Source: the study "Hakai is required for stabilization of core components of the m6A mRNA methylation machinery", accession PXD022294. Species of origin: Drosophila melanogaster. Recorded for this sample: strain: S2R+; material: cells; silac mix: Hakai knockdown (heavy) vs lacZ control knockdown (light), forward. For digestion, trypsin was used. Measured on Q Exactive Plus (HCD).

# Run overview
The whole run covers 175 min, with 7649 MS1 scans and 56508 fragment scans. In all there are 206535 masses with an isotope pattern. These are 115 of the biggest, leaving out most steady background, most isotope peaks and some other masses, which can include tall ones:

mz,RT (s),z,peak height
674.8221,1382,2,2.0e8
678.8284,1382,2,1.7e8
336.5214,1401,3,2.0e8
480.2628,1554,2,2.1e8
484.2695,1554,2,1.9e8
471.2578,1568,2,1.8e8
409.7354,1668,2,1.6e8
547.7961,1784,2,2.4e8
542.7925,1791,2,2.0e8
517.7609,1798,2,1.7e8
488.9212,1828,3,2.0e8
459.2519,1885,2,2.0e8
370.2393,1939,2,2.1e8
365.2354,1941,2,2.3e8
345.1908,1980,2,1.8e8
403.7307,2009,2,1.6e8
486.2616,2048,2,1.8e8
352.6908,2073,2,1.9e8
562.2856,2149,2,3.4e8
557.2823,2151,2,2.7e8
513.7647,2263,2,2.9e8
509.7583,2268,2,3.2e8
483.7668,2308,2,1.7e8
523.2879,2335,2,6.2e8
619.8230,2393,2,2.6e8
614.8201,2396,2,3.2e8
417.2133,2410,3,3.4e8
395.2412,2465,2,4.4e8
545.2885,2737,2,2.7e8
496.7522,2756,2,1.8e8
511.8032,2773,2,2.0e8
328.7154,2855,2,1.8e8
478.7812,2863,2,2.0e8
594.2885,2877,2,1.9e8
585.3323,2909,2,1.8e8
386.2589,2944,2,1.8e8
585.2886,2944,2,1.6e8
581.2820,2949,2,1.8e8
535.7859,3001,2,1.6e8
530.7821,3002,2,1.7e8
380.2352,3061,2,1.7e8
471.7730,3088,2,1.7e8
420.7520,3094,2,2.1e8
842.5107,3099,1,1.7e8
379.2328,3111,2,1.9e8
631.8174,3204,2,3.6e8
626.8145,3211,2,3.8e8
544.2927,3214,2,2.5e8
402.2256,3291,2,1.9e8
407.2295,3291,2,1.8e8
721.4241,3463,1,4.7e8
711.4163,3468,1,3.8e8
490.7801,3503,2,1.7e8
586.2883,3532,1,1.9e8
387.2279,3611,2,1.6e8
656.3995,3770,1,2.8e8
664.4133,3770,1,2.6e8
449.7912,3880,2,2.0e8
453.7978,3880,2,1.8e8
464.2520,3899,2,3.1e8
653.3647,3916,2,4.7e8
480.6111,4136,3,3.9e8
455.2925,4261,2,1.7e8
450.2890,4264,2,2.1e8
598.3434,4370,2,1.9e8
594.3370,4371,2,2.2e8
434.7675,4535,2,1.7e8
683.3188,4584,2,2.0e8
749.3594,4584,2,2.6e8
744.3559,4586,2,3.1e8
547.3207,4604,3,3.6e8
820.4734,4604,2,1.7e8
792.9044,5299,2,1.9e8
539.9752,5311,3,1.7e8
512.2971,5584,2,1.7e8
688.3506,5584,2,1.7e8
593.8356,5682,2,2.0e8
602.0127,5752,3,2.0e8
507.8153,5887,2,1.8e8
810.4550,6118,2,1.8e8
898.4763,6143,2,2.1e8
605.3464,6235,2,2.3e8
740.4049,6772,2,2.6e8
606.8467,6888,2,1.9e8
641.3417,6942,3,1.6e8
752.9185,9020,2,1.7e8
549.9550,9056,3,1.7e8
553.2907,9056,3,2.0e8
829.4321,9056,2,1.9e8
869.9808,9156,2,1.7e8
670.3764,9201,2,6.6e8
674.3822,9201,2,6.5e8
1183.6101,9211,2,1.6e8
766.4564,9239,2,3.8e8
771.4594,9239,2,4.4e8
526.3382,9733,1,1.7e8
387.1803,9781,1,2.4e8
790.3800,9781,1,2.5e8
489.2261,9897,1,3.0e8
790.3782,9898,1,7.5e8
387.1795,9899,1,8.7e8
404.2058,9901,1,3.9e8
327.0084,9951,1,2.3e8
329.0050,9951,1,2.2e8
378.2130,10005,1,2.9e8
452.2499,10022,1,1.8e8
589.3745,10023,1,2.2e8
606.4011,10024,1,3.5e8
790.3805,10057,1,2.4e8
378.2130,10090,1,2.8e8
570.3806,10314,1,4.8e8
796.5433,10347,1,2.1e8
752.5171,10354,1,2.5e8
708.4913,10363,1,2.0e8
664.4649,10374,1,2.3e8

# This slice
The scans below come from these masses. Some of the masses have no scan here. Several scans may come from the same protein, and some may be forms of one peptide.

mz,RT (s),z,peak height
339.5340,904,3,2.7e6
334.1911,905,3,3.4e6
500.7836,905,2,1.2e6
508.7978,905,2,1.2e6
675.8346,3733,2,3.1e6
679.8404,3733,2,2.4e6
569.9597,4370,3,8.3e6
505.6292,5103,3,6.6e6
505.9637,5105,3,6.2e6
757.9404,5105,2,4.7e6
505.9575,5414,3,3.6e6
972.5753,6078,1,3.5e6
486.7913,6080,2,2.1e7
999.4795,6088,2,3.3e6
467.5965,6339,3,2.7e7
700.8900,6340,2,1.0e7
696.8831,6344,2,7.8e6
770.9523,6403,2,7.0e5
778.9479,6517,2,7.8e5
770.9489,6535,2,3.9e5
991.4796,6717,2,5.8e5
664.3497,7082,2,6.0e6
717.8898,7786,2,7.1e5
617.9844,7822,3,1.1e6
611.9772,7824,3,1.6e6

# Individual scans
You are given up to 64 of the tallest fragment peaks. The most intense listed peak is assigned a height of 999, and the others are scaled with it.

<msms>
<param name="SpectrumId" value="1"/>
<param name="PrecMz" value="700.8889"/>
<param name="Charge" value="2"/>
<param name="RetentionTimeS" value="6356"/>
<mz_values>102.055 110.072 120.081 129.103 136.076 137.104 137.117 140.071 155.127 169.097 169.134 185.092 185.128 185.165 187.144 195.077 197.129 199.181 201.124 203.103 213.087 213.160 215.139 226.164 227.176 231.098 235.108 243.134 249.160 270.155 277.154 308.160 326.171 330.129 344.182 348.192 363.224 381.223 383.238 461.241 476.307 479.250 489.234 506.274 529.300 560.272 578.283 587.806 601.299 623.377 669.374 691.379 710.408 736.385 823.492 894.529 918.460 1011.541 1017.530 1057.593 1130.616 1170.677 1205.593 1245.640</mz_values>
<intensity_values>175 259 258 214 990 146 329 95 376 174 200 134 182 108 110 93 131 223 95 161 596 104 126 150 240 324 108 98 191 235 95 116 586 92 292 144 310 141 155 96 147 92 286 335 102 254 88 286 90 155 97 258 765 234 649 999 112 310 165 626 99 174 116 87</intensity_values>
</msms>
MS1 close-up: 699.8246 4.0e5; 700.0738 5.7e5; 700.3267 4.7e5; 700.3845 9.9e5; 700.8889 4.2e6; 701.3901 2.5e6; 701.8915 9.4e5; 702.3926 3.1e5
Peak assignments: {"y1 +K[Label:13C(6)15N(2)]": 155.127, "y2 +A": 226.164, "y3 +H": 363.224, "y4 +L": 476.307, "y5 +F": 623.377, "y6 +S": 710.408, "y7 +I": 823.492, "y8 +A": 894.529, "y9 +Y": 1057.593, "y9++": 529.300, "y10 +L": 1170.677, "b2 +ET": 231.098, "b3 +L": 344.182, "b5 +YA": 578.283, "y1-H2O": 137.117, "b2-H2O": 213.087, "b3-H2O": 326.171, "b4-H2O": 489.234, "b5-H2O": 560.272, "a1": 102.055, "a2": 203.103, "internal-AI": 185.128, "internal-TL-CO": 187.144, "internal-TL-H2O": 197.129, "internal-IS": 201.124, "internal-TL": 215.139, "internal-YA": 235.108, "internal-LY-CO": 249.160, "internal-LY": 277.154, "internal-LYA": 348.192, "H immonium": 110.072, "F immonium": 120.081, "Y immonium": 136.076}
Candidates, best first:
- ETLYAISFLHAK[Label:13C(6)15N(2)]	very strong

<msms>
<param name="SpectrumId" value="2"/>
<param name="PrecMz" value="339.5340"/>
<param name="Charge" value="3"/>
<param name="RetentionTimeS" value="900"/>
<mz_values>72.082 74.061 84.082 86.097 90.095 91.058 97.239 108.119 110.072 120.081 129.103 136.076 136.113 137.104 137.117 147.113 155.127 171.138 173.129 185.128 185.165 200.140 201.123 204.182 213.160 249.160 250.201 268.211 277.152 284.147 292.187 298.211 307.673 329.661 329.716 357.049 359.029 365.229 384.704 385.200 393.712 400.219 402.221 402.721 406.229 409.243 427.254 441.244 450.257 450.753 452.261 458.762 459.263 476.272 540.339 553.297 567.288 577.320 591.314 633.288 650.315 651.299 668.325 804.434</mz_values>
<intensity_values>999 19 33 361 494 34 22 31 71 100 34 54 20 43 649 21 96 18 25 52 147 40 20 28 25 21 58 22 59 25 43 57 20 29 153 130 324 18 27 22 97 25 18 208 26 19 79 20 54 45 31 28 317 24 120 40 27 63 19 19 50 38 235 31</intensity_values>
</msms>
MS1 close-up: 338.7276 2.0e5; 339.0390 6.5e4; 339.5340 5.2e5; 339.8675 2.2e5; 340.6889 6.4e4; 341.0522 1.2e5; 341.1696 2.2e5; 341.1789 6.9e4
Peak assignments: {"y1 +K[Label:13C(6)15N(2)]": 155.127, "y2 +H": 292.187, "y3 +N": 406.229, "y4 +F": 553.297, "y4++": 277.152, "y5 +D": 668.325, "y6 +K[Label:13C(6)15N(2)]": 804.434, "y6++": 402.721, "y7++ +L": 459.263, "b2 +VL": 213.160, "y1-H2O": 137.117, "y5-H2O": 650.315, "y5-NH3": 651.299, "y6-H2O++": 393.712, "y7-H2O++": 450.257, "y7-NH3++": 450.753, "a2": 185.165, "internal-LK[Label:13C(6)15N(2)]": 250.201, "internal-LK[Label:13C(6)15N(2)]D": 365.229, "V immonium": 72.082, "L/I immonium": 86.097, "H immonium": 110.072, "F immonium": 120.081}
Candidates, best first:
- VLK[Label:13C(6)15N(2)]DFNHK[Label:13C(6)15N(2)]	very strong

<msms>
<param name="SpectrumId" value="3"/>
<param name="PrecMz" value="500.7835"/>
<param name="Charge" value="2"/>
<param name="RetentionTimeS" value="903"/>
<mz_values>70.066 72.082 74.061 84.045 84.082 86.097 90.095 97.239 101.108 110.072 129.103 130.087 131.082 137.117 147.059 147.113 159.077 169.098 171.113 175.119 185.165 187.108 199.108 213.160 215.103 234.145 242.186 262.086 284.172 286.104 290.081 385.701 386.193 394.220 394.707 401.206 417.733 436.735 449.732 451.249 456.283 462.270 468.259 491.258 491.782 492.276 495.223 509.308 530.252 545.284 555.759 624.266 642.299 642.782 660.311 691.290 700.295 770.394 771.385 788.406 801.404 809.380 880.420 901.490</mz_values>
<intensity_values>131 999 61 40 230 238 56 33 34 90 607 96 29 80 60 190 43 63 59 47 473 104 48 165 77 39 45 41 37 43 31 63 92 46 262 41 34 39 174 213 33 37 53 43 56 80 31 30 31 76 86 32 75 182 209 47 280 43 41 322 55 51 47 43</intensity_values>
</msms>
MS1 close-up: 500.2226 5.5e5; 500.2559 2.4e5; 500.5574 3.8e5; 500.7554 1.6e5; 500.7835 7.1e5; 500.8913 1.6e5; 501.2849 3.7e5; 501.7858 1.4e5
Relative to scan 2, the neutral mass is about 16.03 Da lighter. Shared peaks include scan 2's b2. Moved by the same mass, divided by the ion's charge: scan 2's y6 to 788.406, y6++ to 394.707, y7++ to 451.249.
Peak assignments: {"y1 +K": 147.113, "y2 +H": 284.172, "y4 +FN": 545.284, "y5 +D": 660.311, "y6 +K": 788.406, "y6++": 394.707, "y7 +L": 901.490, "y7++": 451.249, "b2 +VL": 213.160, "b4 +KD": 456.283, "y1-H2O": 129.103, "y1-NH3": 130.087, "y5-H2O": 642.299, "y6-H2O": 770.394, "y6-NH3": 771.385, "y6-H2O++": 385.701, "y6-NH3++": 386.193, "a2": 185.165, "precursor-H2O++": 491.782, "internal-LK": 242.186, "V immonium": 72.082, "K-NH3 immonium": 84.082, "L/I immonium": 86.097, "K immonium": 101.108, "H immonium": 110.072}
Candidates, best first:
- VLKDFNHK	very strong

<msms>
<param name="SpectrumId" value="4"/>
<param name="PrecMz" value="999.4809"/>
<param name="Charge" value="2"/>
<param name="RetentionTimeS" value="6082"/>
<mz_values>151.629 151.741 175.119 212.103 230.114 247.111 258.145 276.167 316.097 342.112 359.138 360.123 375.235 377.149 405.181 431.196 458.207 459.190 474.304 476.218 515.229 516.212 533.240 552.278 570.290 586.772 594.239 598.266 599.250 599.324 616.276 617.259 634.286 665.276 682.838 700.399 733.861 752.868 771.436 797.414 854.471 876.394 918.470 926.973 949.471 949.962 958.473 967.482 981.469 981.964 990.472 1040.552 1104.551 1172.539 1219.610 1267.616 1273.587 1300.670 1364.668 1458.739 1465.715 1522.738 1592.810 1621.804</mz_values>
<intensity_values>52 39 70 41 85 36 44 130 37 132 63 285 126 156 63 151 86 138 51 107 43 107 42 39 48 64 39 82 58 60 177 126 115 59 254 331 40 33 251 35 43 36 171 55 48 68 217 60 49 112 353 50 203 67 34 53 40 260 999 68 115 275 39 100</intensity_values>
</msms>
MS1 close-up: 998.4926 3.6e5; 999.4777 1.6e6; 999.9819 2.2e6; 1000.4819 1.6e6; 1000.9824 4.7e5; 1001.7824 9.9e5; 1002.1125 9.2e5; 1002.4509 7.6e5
Peak assignments: {"y1 +R": 175.119, "y2 +T": 276.167, "y3 +V": 375.235, "y4 +V": 474.304, "y6 +PE": 700.399, "y7 +A": 771.436, "y8 +M[Oxidation]": 918.470, "y9 +W": 1104.551, "y10 +Y": 1267.616, "y11 +P": 1364.668, "y11++": 682.838, "y12 +T": 1465.715, "y13 +G": 1522.738, "y14 +V": 1621.804, "b2 +QT": 230.114, "b3 +M[Oxidation]": 377.149, "b4 +V": 476.218, "b5 +G": 533.240, "b6 +T": 634.286, "y8-CH4SO": 854.471, "y9-CH4SO": 1040.552, "y11-CH4SO": 1300.670, "y13-CH4SO": 1458.739, "y13-H2O++": 752.868, "b2-H2O": 212.103, "b3-H2O": 359.138, "b3-NH3": 360.123, "b4-H2O": 458.207, "b4-NH3": 459.190, "b5-H2O": 515.229, "b5-NH3": 516.212, "b6-CH4SO": 570.290, "b6-H2O": 616.276, "b6-NH3": 617.259, "b8-H2O": 876.394, "precursor-CH4SO++": 967.482, "precursor-H2O++": 990.472, "internal-M[Oxidation]V": 247.111, "internal-VGT": 258.145, "internal-TM[Oxidation]VG": 405.181, "internal-PYWM[Oxidation]": 594.239, "internal-PYWM[Oxidation]A": 665.276}
Candidates, best first:
- QTM[Oxidation]VGTPYWM[Oxidation]APEVVTR	very strong

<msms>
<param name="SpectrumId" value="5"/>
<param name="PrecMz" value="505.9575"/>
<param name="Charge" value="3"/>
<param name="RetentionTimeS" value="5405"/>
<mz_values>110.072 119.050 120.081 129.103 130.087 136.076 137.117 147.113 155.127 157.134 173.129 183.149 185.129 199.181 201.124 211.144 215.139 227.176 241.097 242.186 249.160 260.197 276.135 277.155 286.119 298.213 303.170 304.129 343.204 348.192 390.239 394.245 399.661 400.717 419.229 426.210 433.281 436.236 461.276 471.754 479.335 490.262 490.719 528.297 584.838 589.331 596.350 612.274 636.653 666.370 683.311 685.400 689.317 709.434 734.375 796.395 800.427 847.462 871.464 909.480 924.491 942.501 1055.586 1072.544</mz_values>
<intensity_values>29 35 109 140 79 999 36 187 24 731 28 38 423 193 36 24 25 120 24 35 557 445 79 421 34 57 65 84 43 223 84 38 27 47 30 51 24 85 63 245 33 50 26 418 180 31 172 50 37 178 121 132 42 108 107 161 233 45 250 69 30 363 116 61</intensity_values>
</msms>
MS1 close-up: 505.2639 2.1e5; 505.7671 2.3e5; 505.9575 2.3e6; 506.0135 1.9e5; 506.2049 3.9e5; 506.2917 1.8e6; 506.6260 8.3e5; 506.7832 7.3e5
Peak assignments: {"y1 +K": 147.113, "y2 +I": 260.197, "y6": 685.400, "y6++": 343.204, "y7 +N[Deamidated]": 800.427, "y7++": 400.717, "y8 +A": 871.464, "y8++": 436.236, "y9 +A": 942.501, "y9++": 471.754, "y10 +I": 1055.586, "y10++": 528.297, "y11++ +L": 584.838, "y12++ +Y": 666.370, "b2 +AL": 185.129, "b3 +Y": 348.192, "b4 +L": 461.276, "y1-H2O": 129.103, "y1-NH3": 130.087, "y2-H2O": 242.186, "y9-H2O": 924.491, "a2": 157.134, "a4": 433.281, "internal-LI-CO": 199.181, "internal-LI": 227.176, "internal-LY-CO": 249.160, "internal-LY": 277.155, "internal-LIA": 298.213, "internal-LYL": 390.239, "internal-N[Deamidated]GRP": 426.210, "Y immonium": 136.076}
Candidates, best first:
- ALYLIAAN[Deamidated]GRPDIK	very strong

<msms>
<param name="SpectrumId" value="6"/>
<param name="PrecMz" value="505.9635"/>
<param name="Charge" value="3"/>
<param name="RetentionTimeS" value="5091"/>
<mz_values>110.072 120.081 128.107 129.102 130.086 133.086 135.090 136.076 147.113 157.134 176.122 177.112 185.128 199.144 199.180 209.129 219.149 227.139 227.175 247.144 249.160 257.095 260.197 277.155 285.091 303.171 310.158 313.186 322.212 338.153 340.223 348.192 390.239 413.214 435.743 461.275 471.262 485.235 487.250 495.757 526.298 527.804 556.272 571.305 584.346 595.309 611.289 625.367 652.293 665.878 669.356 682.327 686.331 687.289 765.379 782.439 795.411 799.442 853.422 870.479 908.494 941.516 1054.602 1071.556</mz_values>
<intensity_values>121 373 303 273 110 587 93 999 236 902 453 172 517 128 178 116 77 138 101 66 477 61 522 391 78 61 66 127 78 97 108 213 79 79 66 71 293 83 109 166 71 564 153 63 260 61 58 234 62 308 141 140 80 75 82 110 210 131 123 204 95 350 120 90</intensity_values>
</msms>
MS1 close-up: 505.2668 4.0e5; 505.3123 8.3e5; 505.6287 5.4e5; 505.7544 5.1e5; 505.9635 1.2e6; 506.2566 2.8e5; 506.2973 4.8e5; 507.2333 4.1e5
Peak assignments: {"y1 +K": 147.113, "y2 +I": 260.197, "y7": 799.442, "y8 +A": 870.479, "y8++": 435.743, "y9 +A": 941.516, "y9++": 471.262, "y10 +I": 1054.602, "y10++": 527.804, "y11++ +L": 584.346, "y12++ +Y": 665.878, "b2 +AL": 185.128, "b3 +Y": 348.192, "b4 +L": 461.275, "y1-H2O": 129.102, "y1-NH3": 130.086, "a2": 157.134, "internal-LI-CO": 199.180, "internal-LI": 227.175, "internal-LY-CO": 249.160, "internal-LY": 277.155, "internal-LYL": 390.239, "Y immonium": 136.076}
Candidates, best first:
- ALYLIAANGRPDIK as its M+1 isotope	very strong

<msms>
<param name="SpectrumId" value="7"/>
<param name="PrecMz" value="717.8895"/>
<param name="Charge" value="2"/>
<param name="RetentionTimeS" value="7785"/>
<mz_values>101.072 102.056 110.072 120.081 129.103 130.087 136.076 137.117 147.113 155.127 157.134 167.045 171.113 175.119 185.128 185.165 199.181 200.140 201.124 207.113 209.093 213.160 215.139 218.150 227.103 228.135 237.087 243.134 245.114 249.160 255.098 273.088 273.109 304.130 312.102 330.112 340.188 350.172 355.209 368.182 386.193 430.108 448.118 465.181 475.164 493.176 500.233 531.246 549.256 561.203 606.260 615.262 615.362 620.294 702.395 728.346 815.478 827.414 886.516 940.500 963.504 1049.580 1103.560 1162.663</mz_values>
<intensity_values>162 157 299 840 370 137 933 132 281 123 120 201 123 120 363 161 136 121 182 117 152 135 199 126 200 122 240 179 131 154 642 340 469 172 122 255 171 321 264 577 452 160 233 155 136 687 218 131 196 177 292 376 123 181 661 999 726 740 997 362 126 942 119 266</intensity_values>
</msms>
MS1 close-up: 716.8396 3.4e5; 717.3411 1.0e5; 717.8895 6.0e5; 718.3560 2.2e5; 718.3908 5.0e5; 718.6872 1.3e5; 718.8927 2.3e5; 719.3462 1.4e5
Peak assignments: {"y1 +K": 147.113, "y2 +A": 218.150, "y3 +H": 355.209, "y5 +FL": 615.362, "y6 +S": 702.395, "y7 +I": 815.478, "y8 +A": 886.516, "y9 +Y": 1049.580, "y10 +L": 1162.663, "b2 +[Acetyl]-ET": 273.109, "b3 +L": 386.193, "b4 +Y": 549.256, "b5 +A": 620.294, "y1-H2O": 129.103, "y1-NH3": 130.087, "y2-H2O": 200.140, "y2-NH3": 201.124, "b2-H2O": 255.098, "b3-H2O": 368.182, "b4-H2O": 531.246, "a2": 245.114, "internal-AI-CO": 157.134, "internal-AI": 185.128, "internal-TL": 215.139, "E immonium": 102.056, "H immonium": 110.072, "F immonium": 120.081, "Y immonium": 136.076}
Candidates, best first:
- [Acetyl]-ETLYAISFLHAK	strong

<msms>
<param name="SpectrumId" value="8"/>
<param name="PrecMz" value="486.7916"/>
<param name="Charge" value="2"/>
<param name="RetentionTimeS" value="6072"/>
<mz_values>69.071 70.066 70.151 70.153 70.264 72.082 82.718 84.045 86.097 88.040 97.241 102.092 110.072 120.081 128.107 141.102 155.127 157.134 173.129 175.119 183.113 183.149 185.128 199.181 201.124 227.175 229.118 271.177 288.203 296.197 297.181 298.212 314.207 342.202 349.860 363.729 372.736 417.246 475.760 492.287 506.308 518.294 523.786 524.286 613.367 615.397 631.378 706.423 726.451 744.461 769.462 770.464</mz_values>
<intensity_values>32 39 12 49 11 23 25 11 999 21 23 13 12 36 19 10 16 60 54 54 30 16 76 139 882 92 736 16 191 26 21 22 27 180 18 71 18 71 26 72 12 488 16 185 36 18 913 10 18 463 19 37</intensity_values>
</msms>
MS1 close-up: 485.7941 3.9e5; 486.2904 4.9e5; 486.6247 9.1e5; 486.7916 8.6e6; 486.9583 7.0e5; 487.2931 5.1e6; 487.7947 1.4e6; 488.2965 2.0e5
Peak assignments: {"y1 +R": 175.119, "y2 +I": 288.203, "y3 +E": 417.246, "y4 +T": 518.294, "y5 +L": 631.378, "y6 +I": 744.461, "y6++": 372.736, "b2 +DL": 229.118, "b3 +I": 342.202, "y2-NH3": 271.177, "y5-H2O": 613.367, "y6-H2O": 726.451, "y6-H2O++": 363.729, "a1": 88.040, "a2": 201.124, "a3": 314.207, "internal-LI-CO": 199.181, "internal-LI": 227.175, "E-H2O immonium": 84.045, "L/I immonium": 86.097}
Candidates, best first:
- DLILTEIR	very strong

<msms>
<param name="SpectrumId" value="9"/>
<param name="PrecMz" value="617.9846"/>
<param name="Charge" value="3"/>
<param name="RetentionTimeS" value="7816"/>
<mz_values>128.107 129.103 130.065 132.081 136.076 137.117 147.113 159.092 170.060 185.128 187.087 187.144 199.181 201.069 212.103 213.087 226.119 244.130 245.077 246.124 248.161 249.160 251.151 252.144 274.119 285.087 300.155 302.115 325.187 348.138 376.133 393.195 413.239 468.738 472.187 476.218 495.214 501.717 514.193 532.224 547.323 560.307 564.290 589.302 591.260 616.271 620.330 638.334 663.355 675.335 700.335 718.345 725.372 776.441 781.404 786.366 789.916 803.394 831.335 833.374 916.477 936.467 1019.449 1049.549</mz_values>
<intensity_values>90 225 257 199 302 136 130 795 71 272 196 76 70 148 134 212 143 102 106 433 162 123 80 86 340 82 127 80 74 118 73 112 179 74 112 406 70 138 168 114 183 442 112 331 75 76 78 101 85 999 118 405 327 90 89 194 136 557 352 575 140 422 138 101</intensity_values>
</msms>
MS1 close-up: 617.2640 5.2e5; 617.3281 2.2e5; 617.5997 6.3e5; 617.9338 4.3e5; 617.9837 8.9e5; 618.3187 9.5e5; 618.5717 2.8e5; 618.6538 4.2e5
Peak assignments: {"y1 +R[Label:13C(6)15N(4)]": 185.128, "y2 +D": 300.155, "y3 +L": 413.239, "y4 +F": 560.307, "y5 +D": 675.335, "y6 +Q": 803.394, "y7 +L": 916.477, "y9++ +PN": 564.290, "y13++": 789.916, "b2 +SW": 274.119, "b5 +DK[Label:13C(6)15N(2)]L": 638.334, "b6 +S": 725.372, "b8 +PN": 936.467, "b8++": 468.738, "b9 +L": 1049.549, "y6-NH3": 786.366, "y6-H2O++": 393.195, "y13-NH3++": 781.404, "b5-H2O": 620.330, "a2": 246.124, "internal-PN": 212.103, "internal-DK[Label:13C(6)15N(2)]": 252.144, "internal-WD": 302.115, "internal-PNL": 325.187, "W immonium": 159.092}
Candidates, best first:
- SWDK[Label:13C(6)15N(2)]LSPNLQDFLDR[Label:13C(6)15N(4)]	very strong

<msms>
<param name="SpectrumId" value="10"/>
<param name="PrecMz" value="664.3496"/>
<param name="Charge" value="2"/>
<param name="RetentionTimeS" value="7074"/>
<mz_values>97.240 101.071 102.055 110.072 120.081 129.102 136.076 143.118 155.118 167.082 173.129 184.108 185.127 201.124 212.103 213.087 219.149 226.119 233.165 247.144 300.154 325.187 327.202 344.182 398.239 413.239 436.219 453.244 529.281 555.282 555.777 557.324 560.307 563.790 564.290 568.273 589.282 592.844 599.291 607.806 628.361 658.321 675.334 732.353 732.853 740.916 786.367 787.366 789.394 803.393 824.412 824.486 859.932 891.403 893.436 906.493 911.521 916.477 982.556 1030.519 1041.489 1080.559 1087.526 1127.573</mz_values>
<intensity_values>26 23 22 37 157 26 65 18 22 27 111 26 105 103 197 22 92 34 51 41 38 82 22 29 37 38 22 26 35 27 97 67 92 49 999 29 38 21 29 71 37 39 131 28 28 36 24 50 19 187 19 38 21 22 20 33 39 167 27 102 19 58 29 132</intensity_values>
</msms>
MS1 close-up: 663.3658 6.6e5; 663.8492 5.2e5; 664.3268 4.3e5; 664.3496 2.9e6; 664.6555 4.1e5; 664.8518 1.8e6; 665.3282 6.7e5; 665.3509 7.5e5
Compared with scan 9, this peptide measures about 524.25 Da lighter. Recurring here: that scan's y1, y2, y3, y4, y5, y6, y7 and y9++. Shifted by that mass: that scan's b6 to 201.124 (b2 here).
Peak assignments: {"y1 +R[Label:13C(6)15N(4)]": 185.127, "y2 +D": 300.154, "y3 +L": 413.239, "y4 +F": 560.307, "y5 +D": 675.334, "y6 +Q": 803.393, "y7 +L": 916.477, "y8 +N": 1030.519, "y9 +P": 1127.573, "y9++": 564.290, "y10++ +S": 607.806, "b2 +LS": 201.124, "y6-NH3": 786.367, "y9-H2O++": 555.282, "y9-NH3++": 555.777, "y10-NH3++": 599.291, "a2": 173.129, "internal-PN-CO": 184.108, "internal-PN": 212.103, "internal-PNL": 325.187, "internal-PNLQ": 453.244, "internal-PNLQD": 568.273, "Q immonium": 101.071, "F immonium": 120.081}
Candidates, best first:
- LSPNLQDFLDR[Label:13C(6)15N(4)]	very strong

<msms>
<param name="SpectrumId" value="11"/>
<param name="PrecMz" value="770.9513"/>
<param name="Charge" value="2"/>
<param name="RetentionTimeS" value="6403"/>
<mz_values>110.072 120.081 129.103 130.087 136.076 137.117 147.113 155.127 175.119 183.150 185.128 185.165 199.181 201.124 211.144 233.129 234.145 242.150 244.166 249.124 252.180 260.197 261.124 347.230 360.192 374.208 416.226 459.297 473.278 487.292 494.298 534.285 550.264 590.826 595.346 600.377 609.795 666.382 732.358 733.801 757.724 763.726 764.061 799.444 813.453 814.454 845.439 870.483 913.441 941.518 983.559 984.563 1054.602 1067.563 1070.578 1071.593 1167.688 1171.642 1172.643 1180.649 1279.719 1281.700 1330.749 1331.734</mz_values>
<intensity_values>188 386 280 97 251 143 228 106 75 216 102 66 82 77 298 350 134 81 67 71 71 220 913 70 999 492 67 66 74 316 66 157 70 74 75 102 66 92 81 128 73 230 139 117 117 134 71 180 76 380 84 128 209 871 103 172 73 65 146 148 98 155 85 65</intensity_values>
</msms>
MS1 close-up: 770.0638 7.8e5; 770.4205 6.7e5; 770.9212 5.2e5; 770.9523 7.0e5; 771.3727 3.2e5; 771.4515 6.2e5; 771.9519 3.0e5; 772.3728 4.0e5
Peak assignments: {"y1 +K": 147.113, "y2 +I": 260.197, "y7": 799.444, "y8 +A": 870.483, "y9 +A": 941.518, "y10 +I": 1054.602, "y11 +L": 1167.688, "y12 +Y": 1330.749, "b2 +[Delta:H(2)C(2)]-AL": 211.144, "b3 +Y": 374.208, "b4 +L": 487.292, "b5 +I": 600.377, "b12": 1281.700, "y1-H2O": 129.103, "y1-NH3": 130.087, "a2": 183.150, "a4": 459.297, "Y immonium": 136.076}
Candidates, best first:
- [Delta:H(2)C(2)]-ALYLIAANGRPDIK	moderate

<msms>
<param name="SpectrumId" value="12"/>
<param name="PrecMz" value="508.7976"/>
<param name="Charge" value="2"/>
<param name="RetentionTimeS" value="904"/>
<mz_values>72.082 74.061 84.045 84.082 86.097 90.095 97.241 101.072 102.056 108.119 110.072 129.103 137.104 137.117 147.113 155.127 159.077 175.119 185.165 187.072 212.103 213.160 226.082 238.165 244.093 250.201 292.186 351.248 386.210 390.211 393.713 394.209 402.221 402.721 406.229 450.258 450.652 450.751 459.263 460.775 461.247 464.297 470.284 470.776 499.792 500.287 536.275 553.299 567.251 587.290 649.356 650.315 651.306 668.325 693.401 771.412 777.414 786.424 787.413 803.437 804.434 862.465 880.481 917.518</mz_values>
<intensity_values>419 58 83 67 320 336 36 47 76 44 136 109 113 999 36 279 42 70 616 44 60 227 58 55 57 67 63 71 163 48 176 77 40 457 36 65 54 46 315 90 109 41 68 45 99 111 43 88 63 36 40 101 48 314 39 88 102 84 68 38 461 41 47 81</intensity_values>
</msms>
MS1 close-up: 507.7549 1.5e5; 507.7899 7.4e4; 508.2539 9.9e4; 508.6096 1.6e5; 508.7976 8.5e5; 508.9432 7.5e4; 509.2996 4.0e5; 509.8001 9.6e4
Same neutral mass as scan 2, at another charge and at about the same time. The peaks in common include that scan's y1, y2, y3, y4, y5, y6, y6++ and y7++.
Peak assignments: {"y1 +K[Label:13C(6)15N(2)]": 155.127, "y2 +H": 292.186, "y3 +N": 406.229, "y4 +F": 553.299, "y5 +D": 668.325, "y6 +K[Label:13C(6)15N(2)]": 804.434, "y6++": 402.721, "y7 +L": 917.518, "y7++": 459.263, "b2 +VL": 213.160, "b4 +K[Label:13C(6)15N(2)]D": 464.297, "b7 +FNH": 862.465, "y1-H2O": 137.117, "y4-NH3": 536.275, "y5-H2O": 650.315, "y6-H2O": 786.424, "y6-NH3": 787.413, "y6-H2O++": 393.713, "y6-NH3++": 394.209, "y7-H2O++": 450.258, "y7-NH3++": 450.751, "a2": 185.165, "precursor-H2O++": 499.792, "precursor-NH3++": 500.287, "internal-LK[Label:13C(6)15N(2)]": 250.201, "V immonium": 72.082, "L/I immonium": 86.097, "H immonium": 110.072}
Candidates, best first:
- VLK[Label:13C(6)15N(2)]DFNHK[Label:13C(6)15N(2)]	very strong

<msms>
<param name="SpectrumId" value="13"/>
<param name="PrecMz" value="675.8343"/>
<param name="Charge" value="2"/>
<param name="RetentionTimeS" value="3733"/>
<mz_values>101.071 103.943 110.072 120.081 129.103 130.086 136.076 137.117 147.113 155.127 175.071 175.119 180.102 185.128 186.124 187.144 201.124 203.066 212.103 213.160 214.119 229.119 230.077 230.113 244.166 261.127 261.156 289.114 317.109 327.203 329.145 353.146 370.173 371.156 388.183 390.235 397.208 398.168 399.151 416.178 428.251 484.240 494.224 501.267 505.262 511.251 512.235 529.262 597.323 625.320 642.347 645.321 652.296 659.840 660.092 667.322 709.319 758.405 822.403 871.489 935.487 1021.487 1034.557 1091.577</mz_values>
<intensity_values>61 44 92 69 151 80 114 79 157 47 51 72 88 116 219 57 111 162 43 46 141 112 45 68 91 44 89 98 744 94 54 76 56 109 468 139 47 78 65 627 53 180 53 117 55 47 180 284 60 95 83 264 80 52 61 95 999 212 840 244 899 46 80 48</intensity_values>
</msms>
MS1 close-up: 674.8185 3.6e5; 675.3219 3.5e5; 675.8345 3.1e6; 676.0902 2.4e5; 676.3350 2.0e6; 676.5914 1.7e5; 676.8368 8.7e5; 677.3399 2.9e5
Peak assignments: {"y1 +K": 147.113, "y4 +GSV": 390.235, "y5 +D": 505.262, "y6 +M[Oxidation]": 652.296, "y7 +G": 709.319, "y8 +L": 822.403, "y9 +L": 935.487, "y10 +V": 1034.557, "b2 +SD": 203.066, "b3 +N": 317.109, "b4 +V": 416.178, "b5 +L": 529.262, "b6 +L": 642.347, "y1-H2O": 129.103, "y1-NH3": 130.086, "y7-CH4SO": 645.321, "y8-CH4SO": 758.405, "y9-CH4SO": 871.489, "b4-H2O": 398.168, "b4-NH3": 399.151, "b5-H2O": 511.251, "b5-NH3": 512.235, "b6-NH3": 625.320, "a2": 175.071, "a3": 289.114, "a4": 388.183, "a5": 501.267, "precursor-NH3++": 667.322, "internal-NV-CO": 186.124, "internal-VL": 213.160, "internal-NV": 214.119, "internal-DN": 230.077, "internal-NVL": 327.203, "internal-DNV": 329.145}
Candidates, best first:
- SDNVLLGM[Oxidation]DGSVK	very strong

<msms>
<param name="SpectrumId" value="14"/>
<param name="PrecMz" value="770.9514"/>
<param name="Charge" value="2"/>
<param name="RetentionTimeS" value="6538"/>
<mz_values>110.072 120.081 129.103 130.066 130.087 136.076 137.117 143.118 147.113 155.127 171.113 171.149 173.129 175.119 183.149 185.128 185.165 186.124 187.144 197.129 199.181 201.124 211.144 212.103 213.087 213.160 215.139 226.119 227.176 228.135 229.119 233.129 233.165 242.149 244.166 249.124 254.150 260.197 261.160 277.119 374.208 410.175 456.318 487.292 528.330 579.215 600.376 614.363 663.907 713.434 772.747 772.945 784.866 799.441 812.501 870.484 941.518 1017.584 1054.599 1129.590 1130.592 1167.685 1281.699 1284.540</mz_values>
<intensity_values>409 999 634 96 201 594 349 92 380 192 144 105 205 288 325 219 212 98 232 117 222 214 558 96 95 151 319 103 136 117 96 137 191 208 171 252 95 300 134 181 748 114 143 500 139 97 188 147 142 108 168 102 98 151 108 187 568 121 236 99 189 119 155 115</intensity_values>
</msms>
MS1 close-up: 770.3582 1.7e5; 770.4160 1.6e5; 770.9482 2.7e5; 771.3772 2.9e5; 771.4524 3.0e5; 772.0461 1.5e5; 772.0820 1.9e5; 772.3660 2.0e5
Peak assignments: {"y1 +K": 147.113, "y2 +I": 260.197, "y7": 799.441, "y8 +A": 870.484, "y9 +A": 941.518, "y10 +I": 1054.599, "y11 +L": 1167.685, "b2 +[Delta:H(2)C(2)]-AL": 211.144, "b3 +Y": 374.208, "b4 +L": 487.292, "b5 +I": 600.376, "b12": 1281.699, "y1-H2O": 129.103, "y1-NH3": 130.087, "a2": 183.149, "Y immonium": 136.076}
Candidates, best first:
- [Delta:H(2)C(2)]-ALYLIAANGRPDIK	strong

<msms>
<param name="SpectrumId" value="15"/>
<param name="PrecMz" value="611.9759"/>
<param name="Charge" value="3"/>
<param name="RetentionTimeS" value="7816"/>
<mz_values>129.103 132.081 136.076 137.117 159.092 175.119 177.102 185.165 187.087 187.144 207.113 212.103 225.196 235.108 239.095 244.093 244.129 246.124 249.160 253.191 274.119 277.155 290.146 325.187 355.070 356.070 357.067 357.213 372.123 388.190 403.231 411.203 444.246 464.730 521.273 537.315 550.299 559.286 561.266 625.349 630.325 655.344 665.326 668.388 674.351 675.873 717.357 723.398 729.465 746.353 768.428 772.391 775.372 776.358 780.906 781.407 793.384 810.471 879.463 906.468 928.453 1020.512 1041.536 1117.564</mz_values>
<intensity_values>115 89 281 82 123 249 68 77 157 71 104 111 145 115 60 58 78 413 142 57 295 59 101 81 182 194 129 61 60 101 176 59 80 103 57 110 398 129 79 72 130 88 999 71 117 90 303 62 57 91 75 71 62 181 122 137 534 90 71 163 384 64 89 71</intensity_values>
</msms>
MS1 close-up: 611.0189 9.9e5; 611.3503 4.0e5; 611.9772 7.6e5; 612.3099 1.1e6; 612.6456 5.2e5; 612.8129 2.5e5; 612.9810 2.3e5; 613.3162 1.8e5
Peak assignments: {"y1 +R": 175.119, "y2 +D": 290.146, "y3 +L": 403.231, "y4 +F": 550.299, "y5 +D": 665.326, "y6 +Q": 793.384, "y7 +L": 906.468, "y8 +N": 1020.512, "y9 +P": 1117.564, "y9++": 559.286, "y12++ +KLS": 723.398, "y13++ +D": 780.906, "b2 +SW": 274.119, "b5 +DKL": 630.325, "b6 +S": 717.357, "b8 +PN": 928.453, "b8++": 464.730, "b9 +L": 1041.536, "b9++": 521.273, "y6-H2O": 775.372, "y6-NH3": 776.358, "y6-H2O++": 388.190, "y13-NH3++": 772.391, "a2": 246.124, "internal-PN": 212.103, "internal-QD": 244.093, "internal-DK": 244.129, "internal-PNL": 325.187, "internal-DKL": 357.213, "internal-DKLS": 444.246, "W immonium": 159.092, "y13++ 13C": 781.407}
Candidates, best first:
- SWDKLSPNLQDFLDR	very strong

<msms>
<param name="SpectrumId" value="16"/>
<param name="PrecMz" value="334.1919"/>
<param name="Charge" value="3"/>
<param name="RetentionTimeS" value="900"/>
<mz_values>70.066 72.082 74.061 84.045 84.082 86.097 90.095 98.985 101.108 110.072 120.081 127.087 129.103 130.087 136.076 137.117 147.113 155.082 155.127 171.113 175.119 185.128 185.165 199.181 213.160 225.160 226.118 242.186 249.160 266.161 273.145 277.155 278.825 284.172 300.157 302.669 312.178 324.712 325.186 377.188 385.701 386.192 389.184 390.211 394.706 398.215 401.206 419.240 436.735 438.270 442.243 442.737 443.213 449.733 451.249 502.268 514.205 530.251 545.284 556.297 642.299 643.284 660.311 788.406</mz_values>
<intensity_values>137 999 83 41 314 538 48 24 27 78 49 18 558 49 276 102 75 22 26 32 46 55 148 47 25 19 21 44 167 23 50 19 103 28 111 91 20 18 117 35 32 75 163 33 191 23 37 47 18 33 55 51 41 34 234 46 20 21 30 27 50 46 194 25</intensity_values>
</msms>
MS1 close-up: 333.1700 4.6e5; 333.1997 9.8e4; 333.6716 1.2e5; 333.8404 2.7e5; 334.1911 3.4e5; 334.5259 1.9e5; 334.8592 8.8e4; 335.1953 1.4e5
The same neutral mass as scan 3, in a different charge state and at about the same time. Recurring here: that scan's b2, y1, y2, y4, y5, y6, y6++ and y7++.
Peak assignments: {"y1 +K": 147.113, "y1++": 74.061, "y2 +H": 284.172, "y3 +N": 398.215, "y4 +F": 545.284, "y4++": 273.145, "y5 +D": 660.311, "y6 +K": 788.406, "y6++": 394.706, "y7++ +L": 451.249, "b2 +VL": 213.160, "y1-H2O": 129.103, "y1-NH3": 130.087, "y2-H2O": 266.161, "y5-H2O": 642.299, "y5-NH3": 643.284, "y6-H2O++": 385.701, "y6-NH3++": 386.192, "y7-H2O++": 442.243, "y7-NH3++": 442.737, "b4-H2O": 438.270, "a2": 185.165, "internal-LK": 242.186, "internal-DFNH": 514.205, "V immonium": 72.082, "K-NH3 immonium": 84.082, "L/I immonium": 86.097, "K immonium": 101.108, "H immonium": 110.072, "F immonium": 120.081}
Candidates, best first:
- VLKDFNHK	very strong

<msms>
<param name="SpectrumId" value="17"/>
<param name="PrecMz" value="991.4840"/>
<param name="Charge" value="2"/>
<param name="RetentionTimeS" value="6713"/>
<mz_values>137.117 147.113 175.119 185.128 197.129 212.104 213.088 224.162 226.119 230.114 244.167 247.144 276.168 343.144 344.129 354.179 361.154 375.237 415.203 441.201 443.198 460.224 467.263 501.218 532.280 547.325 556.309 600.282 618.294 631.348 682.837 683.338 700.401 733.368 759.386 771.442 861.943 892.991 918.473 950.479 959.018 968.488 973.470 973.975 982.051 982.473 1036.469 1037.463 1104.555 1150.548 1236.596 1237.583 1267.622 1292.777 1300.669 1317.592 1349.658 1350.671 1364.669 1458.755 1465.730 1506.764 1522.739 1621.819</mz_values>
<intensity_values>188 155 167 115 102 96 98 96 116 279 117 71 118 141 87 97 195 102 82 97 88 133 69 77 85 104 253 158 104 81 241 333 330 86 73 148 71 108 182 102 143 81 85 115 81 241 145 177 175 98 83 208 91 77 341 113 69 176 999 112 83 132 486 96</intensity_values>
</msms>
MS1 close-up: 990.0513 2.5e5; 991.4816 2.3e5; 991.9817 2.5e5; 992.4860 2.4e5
Relative to scan 4, the neutral mass is about 15.99 Da lighter. Recurring here: that scan's y8, y9, y10, y11, y11++, y12, y13 and y14. Moved by the same mass: scan 4's b3 to 361.154, b4 to 460.224, b6 to 618.294.
Peak assignments: {"y1 +R": 175.119, "y2 +T": 276.168, "y3 +V": 375.237, "y6 +PEV": 700.401, "y7 +A": 771.442, "y8 +M[Oxidation]": 918.473, "y9 +W": 1104.555, "y10 +Y": 1267.622, "y11 +P": 1364.669, "y11++": 682.837, "y12 +T": 1465.730, "y12++": 733.368, "y13 +G": 1522.739, "y14 +V": 1621.819, "b2 +QT": 230.114, "b3 +M": 361.154, "b4 +V": 460.224, "b6 +GT": 618.294, "y11-CH4SO": 1300.669, "b2-H2O": 212.104, "b2-NH3": 213.088, "b3-H2O": 343.144, "b3-NH3": 344.129, "b4-NH3": 443.198, "b6-H2O": 600.282, "precursor-H2O++": 982.473, "y11++ 13C": 683.338}
Candidates, best first:
- QTMVGTPYWM[Oxidation]APEVVTR	very strong

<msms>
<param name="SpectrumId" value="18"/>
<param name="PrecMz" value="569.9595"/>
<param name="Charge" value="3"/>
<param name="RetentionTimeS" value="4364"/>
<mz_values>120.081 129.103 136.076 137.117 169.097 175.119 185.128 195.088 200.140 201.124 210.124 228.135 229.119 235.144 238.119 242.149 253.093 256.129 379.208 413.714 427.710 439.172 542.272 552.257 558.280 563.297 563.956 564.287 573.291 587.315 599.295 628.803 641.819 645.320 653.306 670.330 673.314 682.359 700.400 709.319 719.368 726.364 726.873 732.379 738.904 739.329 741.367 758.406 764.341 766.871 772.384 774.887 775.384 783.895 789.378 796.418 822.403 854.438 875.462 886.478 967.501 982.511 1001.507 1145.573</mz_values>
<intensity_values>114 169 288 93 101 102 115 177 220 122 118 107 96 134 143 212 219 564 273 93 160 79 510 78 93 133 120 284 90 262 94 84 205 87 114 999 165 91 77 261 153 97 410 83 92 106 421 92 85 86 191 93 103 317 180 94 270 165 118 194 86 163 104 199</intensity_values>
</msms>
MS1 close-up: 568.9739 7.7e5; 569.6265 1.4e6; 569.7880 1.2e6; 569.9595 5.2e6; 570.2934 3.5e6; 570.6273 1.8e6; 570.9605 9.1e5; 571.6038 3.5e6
Peak assignments: {"y7": 709.319, "y8 +L": 822.403, "y15++": 796.418, "b2 +DI": 229.119, "b6": 673.314, "b7 +V": 772.384, "y1-H2O": 129.103, "y8-CH4SO": 758.406, "a2": 201.124, "a6": 645.320, "precursor-NH3+++": 563.956, "precursor-NH3+++ 13C": 564.287}
Candidates, best first:
- DIKSDNVLLGM[Oxidation]DGSVK as its M+1 isotope	moderate

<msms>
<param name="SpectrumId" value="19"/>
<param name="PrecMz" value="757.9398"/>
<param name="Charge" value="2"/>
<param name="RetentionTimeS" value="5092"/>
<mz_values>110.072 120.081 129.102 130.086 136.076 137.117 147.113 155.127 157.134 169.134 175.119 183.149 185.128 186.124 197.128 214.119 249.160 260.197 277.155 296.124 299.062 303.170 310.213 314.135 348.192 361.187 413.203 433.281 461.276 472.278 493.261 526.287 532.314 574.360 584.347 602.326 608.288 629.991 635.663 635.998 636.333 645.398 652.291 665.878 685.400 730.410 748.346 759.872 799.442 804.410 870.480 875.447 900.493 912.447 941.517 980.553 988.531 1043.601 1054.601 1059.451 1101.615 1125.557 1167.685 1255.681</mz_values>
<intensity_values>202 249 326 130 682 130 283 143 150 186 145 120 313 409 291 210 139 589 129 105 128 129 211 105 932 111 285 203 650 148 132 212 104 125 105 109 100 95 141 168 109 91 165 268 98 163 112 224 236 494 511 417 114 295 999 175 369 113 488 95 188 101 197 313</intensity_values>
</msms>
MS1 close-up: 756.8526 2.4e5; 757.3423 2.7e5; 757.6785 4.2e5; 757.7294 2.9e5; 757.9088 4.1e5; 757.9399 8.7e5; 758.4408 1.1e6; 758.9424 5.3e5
Compared with scan 5, the neutral mass is about 0.99 Da lighter. Recurring here: that scan's b2, b3, b4, y1, y2 and y6. Shifted by that mass, divided by the ion's charge: scan 5's y7 to 799.442, y8 to 870.480, y9 to 941.517, y10 to 1054.601, y11++ to 584.347.
Peak assignments: {"y1 +K": 147.113, "y2 +I": 260.197, "y4 +PD": 472.278, "y6 +GR": 685.400, "y7 +N": 799.442, "y8 +A": 870.480, "y9 +A": 941.517, "y10 +I": 1054.601, "y11 +L": 1167.685, "y11++": 584.347, "y12++ +Y": 665.878, "b2 +AL": 185.128, "b3 +Y": 348.192, "b4 +L": 461.276, "b5 +I": 574.360, "b6 +A": 645.398, "b10": 1043.601, "b12 +PD": 1255.681, "y1-H2O": 129.102, "y1-NH3": 130.086, "a2": 157.134, "a4": 433.281, "internal-LY-CO": 249.160, "internal-LY": 277.155, "Y immonium": 136.076}
Candidates, best first:
- ALYLIAANGRPDIK	very strong

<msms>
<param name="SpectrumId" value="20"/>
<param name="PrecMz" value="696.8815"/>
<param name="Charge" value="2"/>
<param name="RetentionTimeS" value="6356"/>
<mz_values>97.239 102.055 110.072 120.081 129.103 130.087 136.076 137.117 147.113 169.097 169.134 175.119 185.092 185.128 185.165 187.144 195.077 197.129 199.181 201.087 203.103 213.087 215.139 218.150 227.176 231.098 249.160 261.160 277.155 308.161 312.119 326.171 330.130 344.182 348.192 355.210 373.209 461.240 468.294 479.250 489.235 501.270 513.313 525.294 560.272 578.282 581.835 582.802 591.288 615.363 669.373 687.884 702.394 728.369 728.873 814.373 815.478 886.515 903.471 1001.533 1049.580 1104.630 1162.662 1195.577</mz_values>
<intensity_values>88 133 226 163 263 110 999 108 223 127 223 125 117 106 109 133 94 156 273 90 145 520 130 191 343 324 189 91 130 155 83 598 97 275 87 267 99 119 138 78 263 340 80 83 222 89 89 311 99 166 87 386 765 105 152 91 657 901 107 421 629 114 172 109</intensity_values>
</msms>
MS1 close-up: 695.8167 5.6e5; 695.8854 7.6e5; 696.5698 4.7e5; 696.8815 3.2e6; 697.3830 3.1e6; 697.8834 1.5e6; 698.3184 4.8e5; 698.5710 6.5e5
Against scan 1, the neutral mass is about 8.01 Da lighter. Recurring here: that scan's b2, b3 and b5. Moved by the same mass: that scan's y1 to 147.113, y2 to 218.150, y3 to 355.210, y4 to 468.294, y5 to 615.363.
Peak assignments: {"y1 +K": 147.113, "y2 +A": 218.150, "y3 +H": 355.210, "y4 +L": 468.294, "y5 +F": 615.363, "y6 +S": 702.394, "y7 +I": 815.478, "y8 +A": 886.515, "y9 +Y": 1049.580, "y9++": 525.294, "y10 +L": 1162.662, "y10++": 581.835, "b2 +ET": 231.098, "b3 +L": 344.182, "b5 +YA": 578.282, "y1-H2O": 129.103, "y1-NH3": 130.087, "b2-H2O": 213.087, "b3-H2O": 326.171, "b4-H2O": 489.235, "b5-H2O": 560.272, "a1": 102.055, "a2": 203.103, "internal-AI": 185.128, "internal-TL-CO": 187.144, "internal-TL-H2O": 197.129, "internal-TL": 215.139, "internal-LY-CO": 249.160, "internal-FL": 261.160, "internal-LY": 277.155, "internal-LYA": 348.192, "H immonium": 110.072, "F immonium": 120.081, "Y immonium": 136.076}
Candidates, best first:
- ETLYAISFLHAK	very strong

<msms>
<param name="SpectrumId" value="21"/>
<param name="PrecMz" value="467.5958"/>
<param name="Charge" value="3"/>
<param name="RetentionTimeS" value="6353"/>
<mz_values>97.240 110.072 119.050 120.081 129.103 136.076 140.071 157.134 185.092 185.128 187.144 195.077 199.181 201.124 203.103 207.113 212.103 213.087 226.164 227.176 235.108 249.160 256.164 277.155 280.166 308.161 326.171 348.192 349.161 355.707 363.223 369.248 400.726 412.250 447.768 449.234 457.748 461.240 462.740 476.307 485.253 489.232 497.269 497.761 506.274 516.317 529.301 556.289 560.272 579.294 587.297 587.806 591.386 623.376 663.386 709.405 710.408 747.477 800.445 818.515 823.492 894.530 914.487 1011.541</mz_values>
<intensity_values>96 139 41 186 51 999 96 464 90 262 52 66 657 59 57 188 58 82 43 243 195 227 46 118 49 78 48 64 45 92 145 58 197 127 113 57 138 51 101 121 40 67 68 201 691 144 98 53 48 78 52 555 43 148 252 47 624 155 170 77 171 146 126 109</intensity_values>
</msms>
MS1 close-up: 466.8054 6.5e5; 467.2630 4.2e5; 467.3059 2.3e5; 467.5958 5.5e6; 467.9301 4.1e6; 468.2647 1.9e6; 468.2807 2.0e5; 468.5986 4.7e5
Same neutral mass as scan 1, at another charge and at about the same time. Shared peaks include that scan's y2, y3, y4, y5, y6, y7, y8 and y9++.
Peak assignments: {"y2 +AK[Label:13C(6)15N(2)]": 226.164, "y3 +H": 363.223, "y4 +L": 476.307, "y5 +F": 623.376, "y6 +S": 710.408, "y6++": 355.707, "y7 +I": 823.492, "y7++": 412.250, "y8 +A": 894.530, "y8++": 447.768, "y9++ +Y": 529.301, "b2-H2O": 213.087, "b3-H2O": 326.171, "b4-H2O": 489.232, "b5-H2O": 560.272, "a2": 203.103, "internal-LYA": 348.192, "internal-SFLH": 485.253, "H immonium": 110.072, "F immonium": 120.081, "Y immonium": 136.076}
Candidates, best first:
- ETLYAISFLHAK[Label:13C(6)15N(2)]	very strong

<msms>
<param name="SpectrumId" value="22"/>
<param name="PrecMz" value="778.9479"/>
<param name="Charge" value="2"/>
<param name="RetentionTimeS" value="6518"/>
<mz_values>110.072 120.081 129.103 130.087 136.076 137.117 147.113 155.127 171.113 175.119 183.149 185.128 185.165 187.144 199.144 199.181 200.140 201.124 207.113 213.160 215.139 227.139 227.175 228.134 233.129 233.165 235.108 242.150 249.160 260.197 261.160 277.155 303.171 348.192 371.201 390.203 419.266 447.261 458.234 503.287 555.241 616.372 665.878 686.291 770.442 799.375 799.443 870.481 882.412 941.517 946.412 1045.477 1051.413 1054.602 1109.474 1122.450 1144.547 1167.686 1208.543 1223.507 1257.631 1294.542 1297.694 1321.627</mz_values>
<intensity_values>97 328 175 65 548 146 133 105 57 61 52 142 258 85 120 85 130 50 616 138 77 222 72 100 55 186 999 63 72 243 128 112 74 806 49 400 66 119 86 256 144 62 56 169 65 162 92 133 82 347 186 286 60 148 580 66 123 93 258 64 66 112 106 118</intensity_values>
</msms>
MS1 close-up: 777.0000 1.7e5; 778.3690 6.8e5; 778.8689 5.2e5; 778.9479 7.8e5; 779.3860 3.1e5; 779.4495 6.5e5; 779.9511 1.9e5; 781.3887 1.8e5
Relative to scan 19, the neutral mass is about 42.02 Da heavier. Shared peaks include scan 19's y1, y2, y7, y8, y9, y10, y11 and y12++. Moved by the same mass: scan 19's b2 to 227.139, b3 to 390.203, b4 to 503.287, b5 to 616.372, b12 to 1297.694.
Peak assignments: {"y1 +K": 147.113, "y2 +I": 260.197, "y7": 799.443, "y8 +A": 870.481, "y9 +A": 941.517, "y10 +I": 1054.602, "y11 +L": 1167.686, "y12++ +Y": 665.878, "b2 +[Acetyl]-AL": 227.139, "b3 +Y": 390.203, "b4 +L": 503.287, "b5 +I": 616.372, "b12": 1297.694, "y1-H2O": 129.103, "y1-NH3": 130.087, "a2": 199.144, "Y immonium": 136.076}
Candidates, best first:
- [Acetyl]-ALYLIAANGRPDIK	moderate

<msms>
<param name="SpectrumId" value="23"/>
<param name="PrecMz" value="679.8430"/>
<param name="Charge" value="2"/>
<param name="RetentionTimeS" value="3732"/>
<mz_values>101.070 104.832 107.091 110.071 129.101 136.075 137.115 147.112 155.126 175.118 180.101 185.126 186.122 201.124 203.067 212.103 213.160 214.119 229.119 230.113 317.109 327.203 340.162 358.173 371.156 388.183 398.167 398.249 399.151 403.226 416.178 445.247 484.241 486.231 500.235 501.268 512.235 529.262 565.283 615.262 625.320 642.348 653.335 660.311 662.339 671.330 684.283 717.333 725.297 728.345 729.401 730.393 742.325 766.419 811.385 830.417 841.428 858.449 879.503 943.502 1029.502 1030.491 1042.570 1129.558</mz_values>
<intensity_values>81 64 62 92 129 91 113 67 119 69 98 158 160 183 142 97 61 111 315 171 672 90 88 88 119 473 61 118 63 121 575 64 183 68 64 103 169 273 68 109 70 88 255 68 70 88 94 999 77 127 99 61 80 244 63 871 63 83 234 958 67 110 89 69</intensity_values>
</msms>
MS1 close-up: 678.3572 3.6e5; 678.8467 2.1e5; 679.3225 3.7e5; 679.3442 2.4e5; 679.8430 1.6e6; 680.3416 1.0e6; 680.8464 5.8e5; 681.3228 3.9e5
Against scan 13, the neutral mass is about 8.02 Da heavier. The peaks in common include that scan's b2, b3, b4, b5 and b6. Moved by the same mass: that scan's y1 to 155.126, y4 to 398.249, y6 to 660.311, y7 to 717.333, y8 to 830.417.
Peak assignments: {"y1 +K[Label:13C(6)15N(2)]": 155.126, "y4 +GSV": 398.249, "y6 +M[Oxidation]D": 660.311, "y7 +G": 717.333, "y8 +L": 830.417, "y9 +L": 943.502, "y10 +V": 1042.570, "b2 +SD": 203.067, "b3 +N": 317.109, "b4 +V": 416.178, "b5 +L": 529.262, "b6 +L": 642.348, "y1-H2O": 137.115, "y7-CH4SO": 653.335, "y8-CH4SO": 766.419, "y9-CH4SO": 879.503, "b4-H2O": 398.167, "b4-NH3": 399.151, "b5-NH3": 512.235, "b6-NH3": 625.320, "a4": 388.183, "a5": 501.268, "precursor-NH3++": 671.330, "internal-NV-CO": 186.122, "internal-VL": 213.160, "internal-NV": 214.119, "internal-NVL": 327.203}
Candidates, best first:
- SDNVLLGM[Oxidation]DGSVK[Label:13C(6)15N(2)]	very strong

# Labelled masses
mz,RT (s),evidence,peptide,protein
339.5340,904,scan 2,VLK[Label:13C(6)15N(2)]DFNHK[Label:13C(6)15N(2)],Pak3
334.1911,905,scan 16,VLKDFNHK,Pak3
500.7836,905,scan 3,VLKDFNHK,Pak3
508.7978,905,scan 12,VLK[Label:13C(6)15N(2)]DFNHK[Label:13C(6)15N(2)],Pak3
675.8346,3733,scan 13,SDNVLLGM[Oxidation]DGSVK,Pak3
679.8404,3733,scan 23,SDNVLLGM[Oxidation]DGSVK[Label:13C(6)15N(2)],Pak3
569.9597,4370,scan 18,DIKSDNVLLGM[Oxidation]DGSVK as its M+1 isotope (uncertain),"Pak3, if the peptide is right"
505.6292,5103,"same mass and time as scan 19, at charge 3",ALYLIAANGRPDIK,Pak3
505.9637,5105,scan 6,ALYLIAANGRPDIK as its M+1 isotope,Pak3
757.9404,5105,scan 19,ALYLIAANGRPDIK,Pak3
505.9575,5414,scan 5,ALYLIAAN[Deamidated]GRPDIK,Pak3
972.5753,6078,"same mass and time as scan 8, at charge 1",DLILTEIR,Pak3
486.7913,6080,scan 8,DLILTEIR,Pak3
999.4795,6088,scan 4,QTM[Oxidation]VGTPYWM[Oxidation]APEVVTR,Pak3
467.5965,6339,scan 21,ETLYAISFLHAK[Label:13C(6)15N(2)],Pak3
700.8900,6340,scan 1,ETLYAISFLHAK[Label:13C(6)15N(2)],Pak3
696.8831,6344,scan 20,ETLYAISFLHAK,Pak3
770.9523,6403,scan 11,[Delta:H(2)C(2)]-ALYLIAANGRPDIK (uncertain),"Pak3, if the peptide is right"
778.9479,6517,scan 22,[Acetyl]-ALYLIAANGRPDIK (uncertain),"Pak3, if the peptide is right"
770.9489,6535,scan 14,[Delta:H(2)C(2)]-ALYLIAANGRPDIK,Pak3
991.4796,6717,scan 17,QTMVGTPYWM[Oxidation]APEVVTR,Pak3
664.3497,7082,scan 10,LSPNLQDFLDR[Label:13C(6)15N(4)],Pak3
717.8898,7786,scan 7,[Acetyl]-ETLYAISFLHAK,Pak3
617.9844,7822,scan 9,SWDK[Label:13C(6)15N(2)]LSPNLQDFLDR[Label:13C(6)15N(4)],Pak3
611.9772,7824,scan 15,SWDKLSPNLQDFLDR,Pak3

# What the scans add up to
- Scans 1, 2, 3, 4, 5, 6, 7, 8, 9, 10, 12, 13, 14, 15, 16, 17, 19, 20, 21 and 23: 8 peptides of non-specific serine/threonine protein kinase (Pak3, A0A0B4KGS4). These scans cover residues 333-348, 397-408, 417-429, 446-462 and 496-524 of its 583 residues. Scans 11, 18 and 22 may belong here too.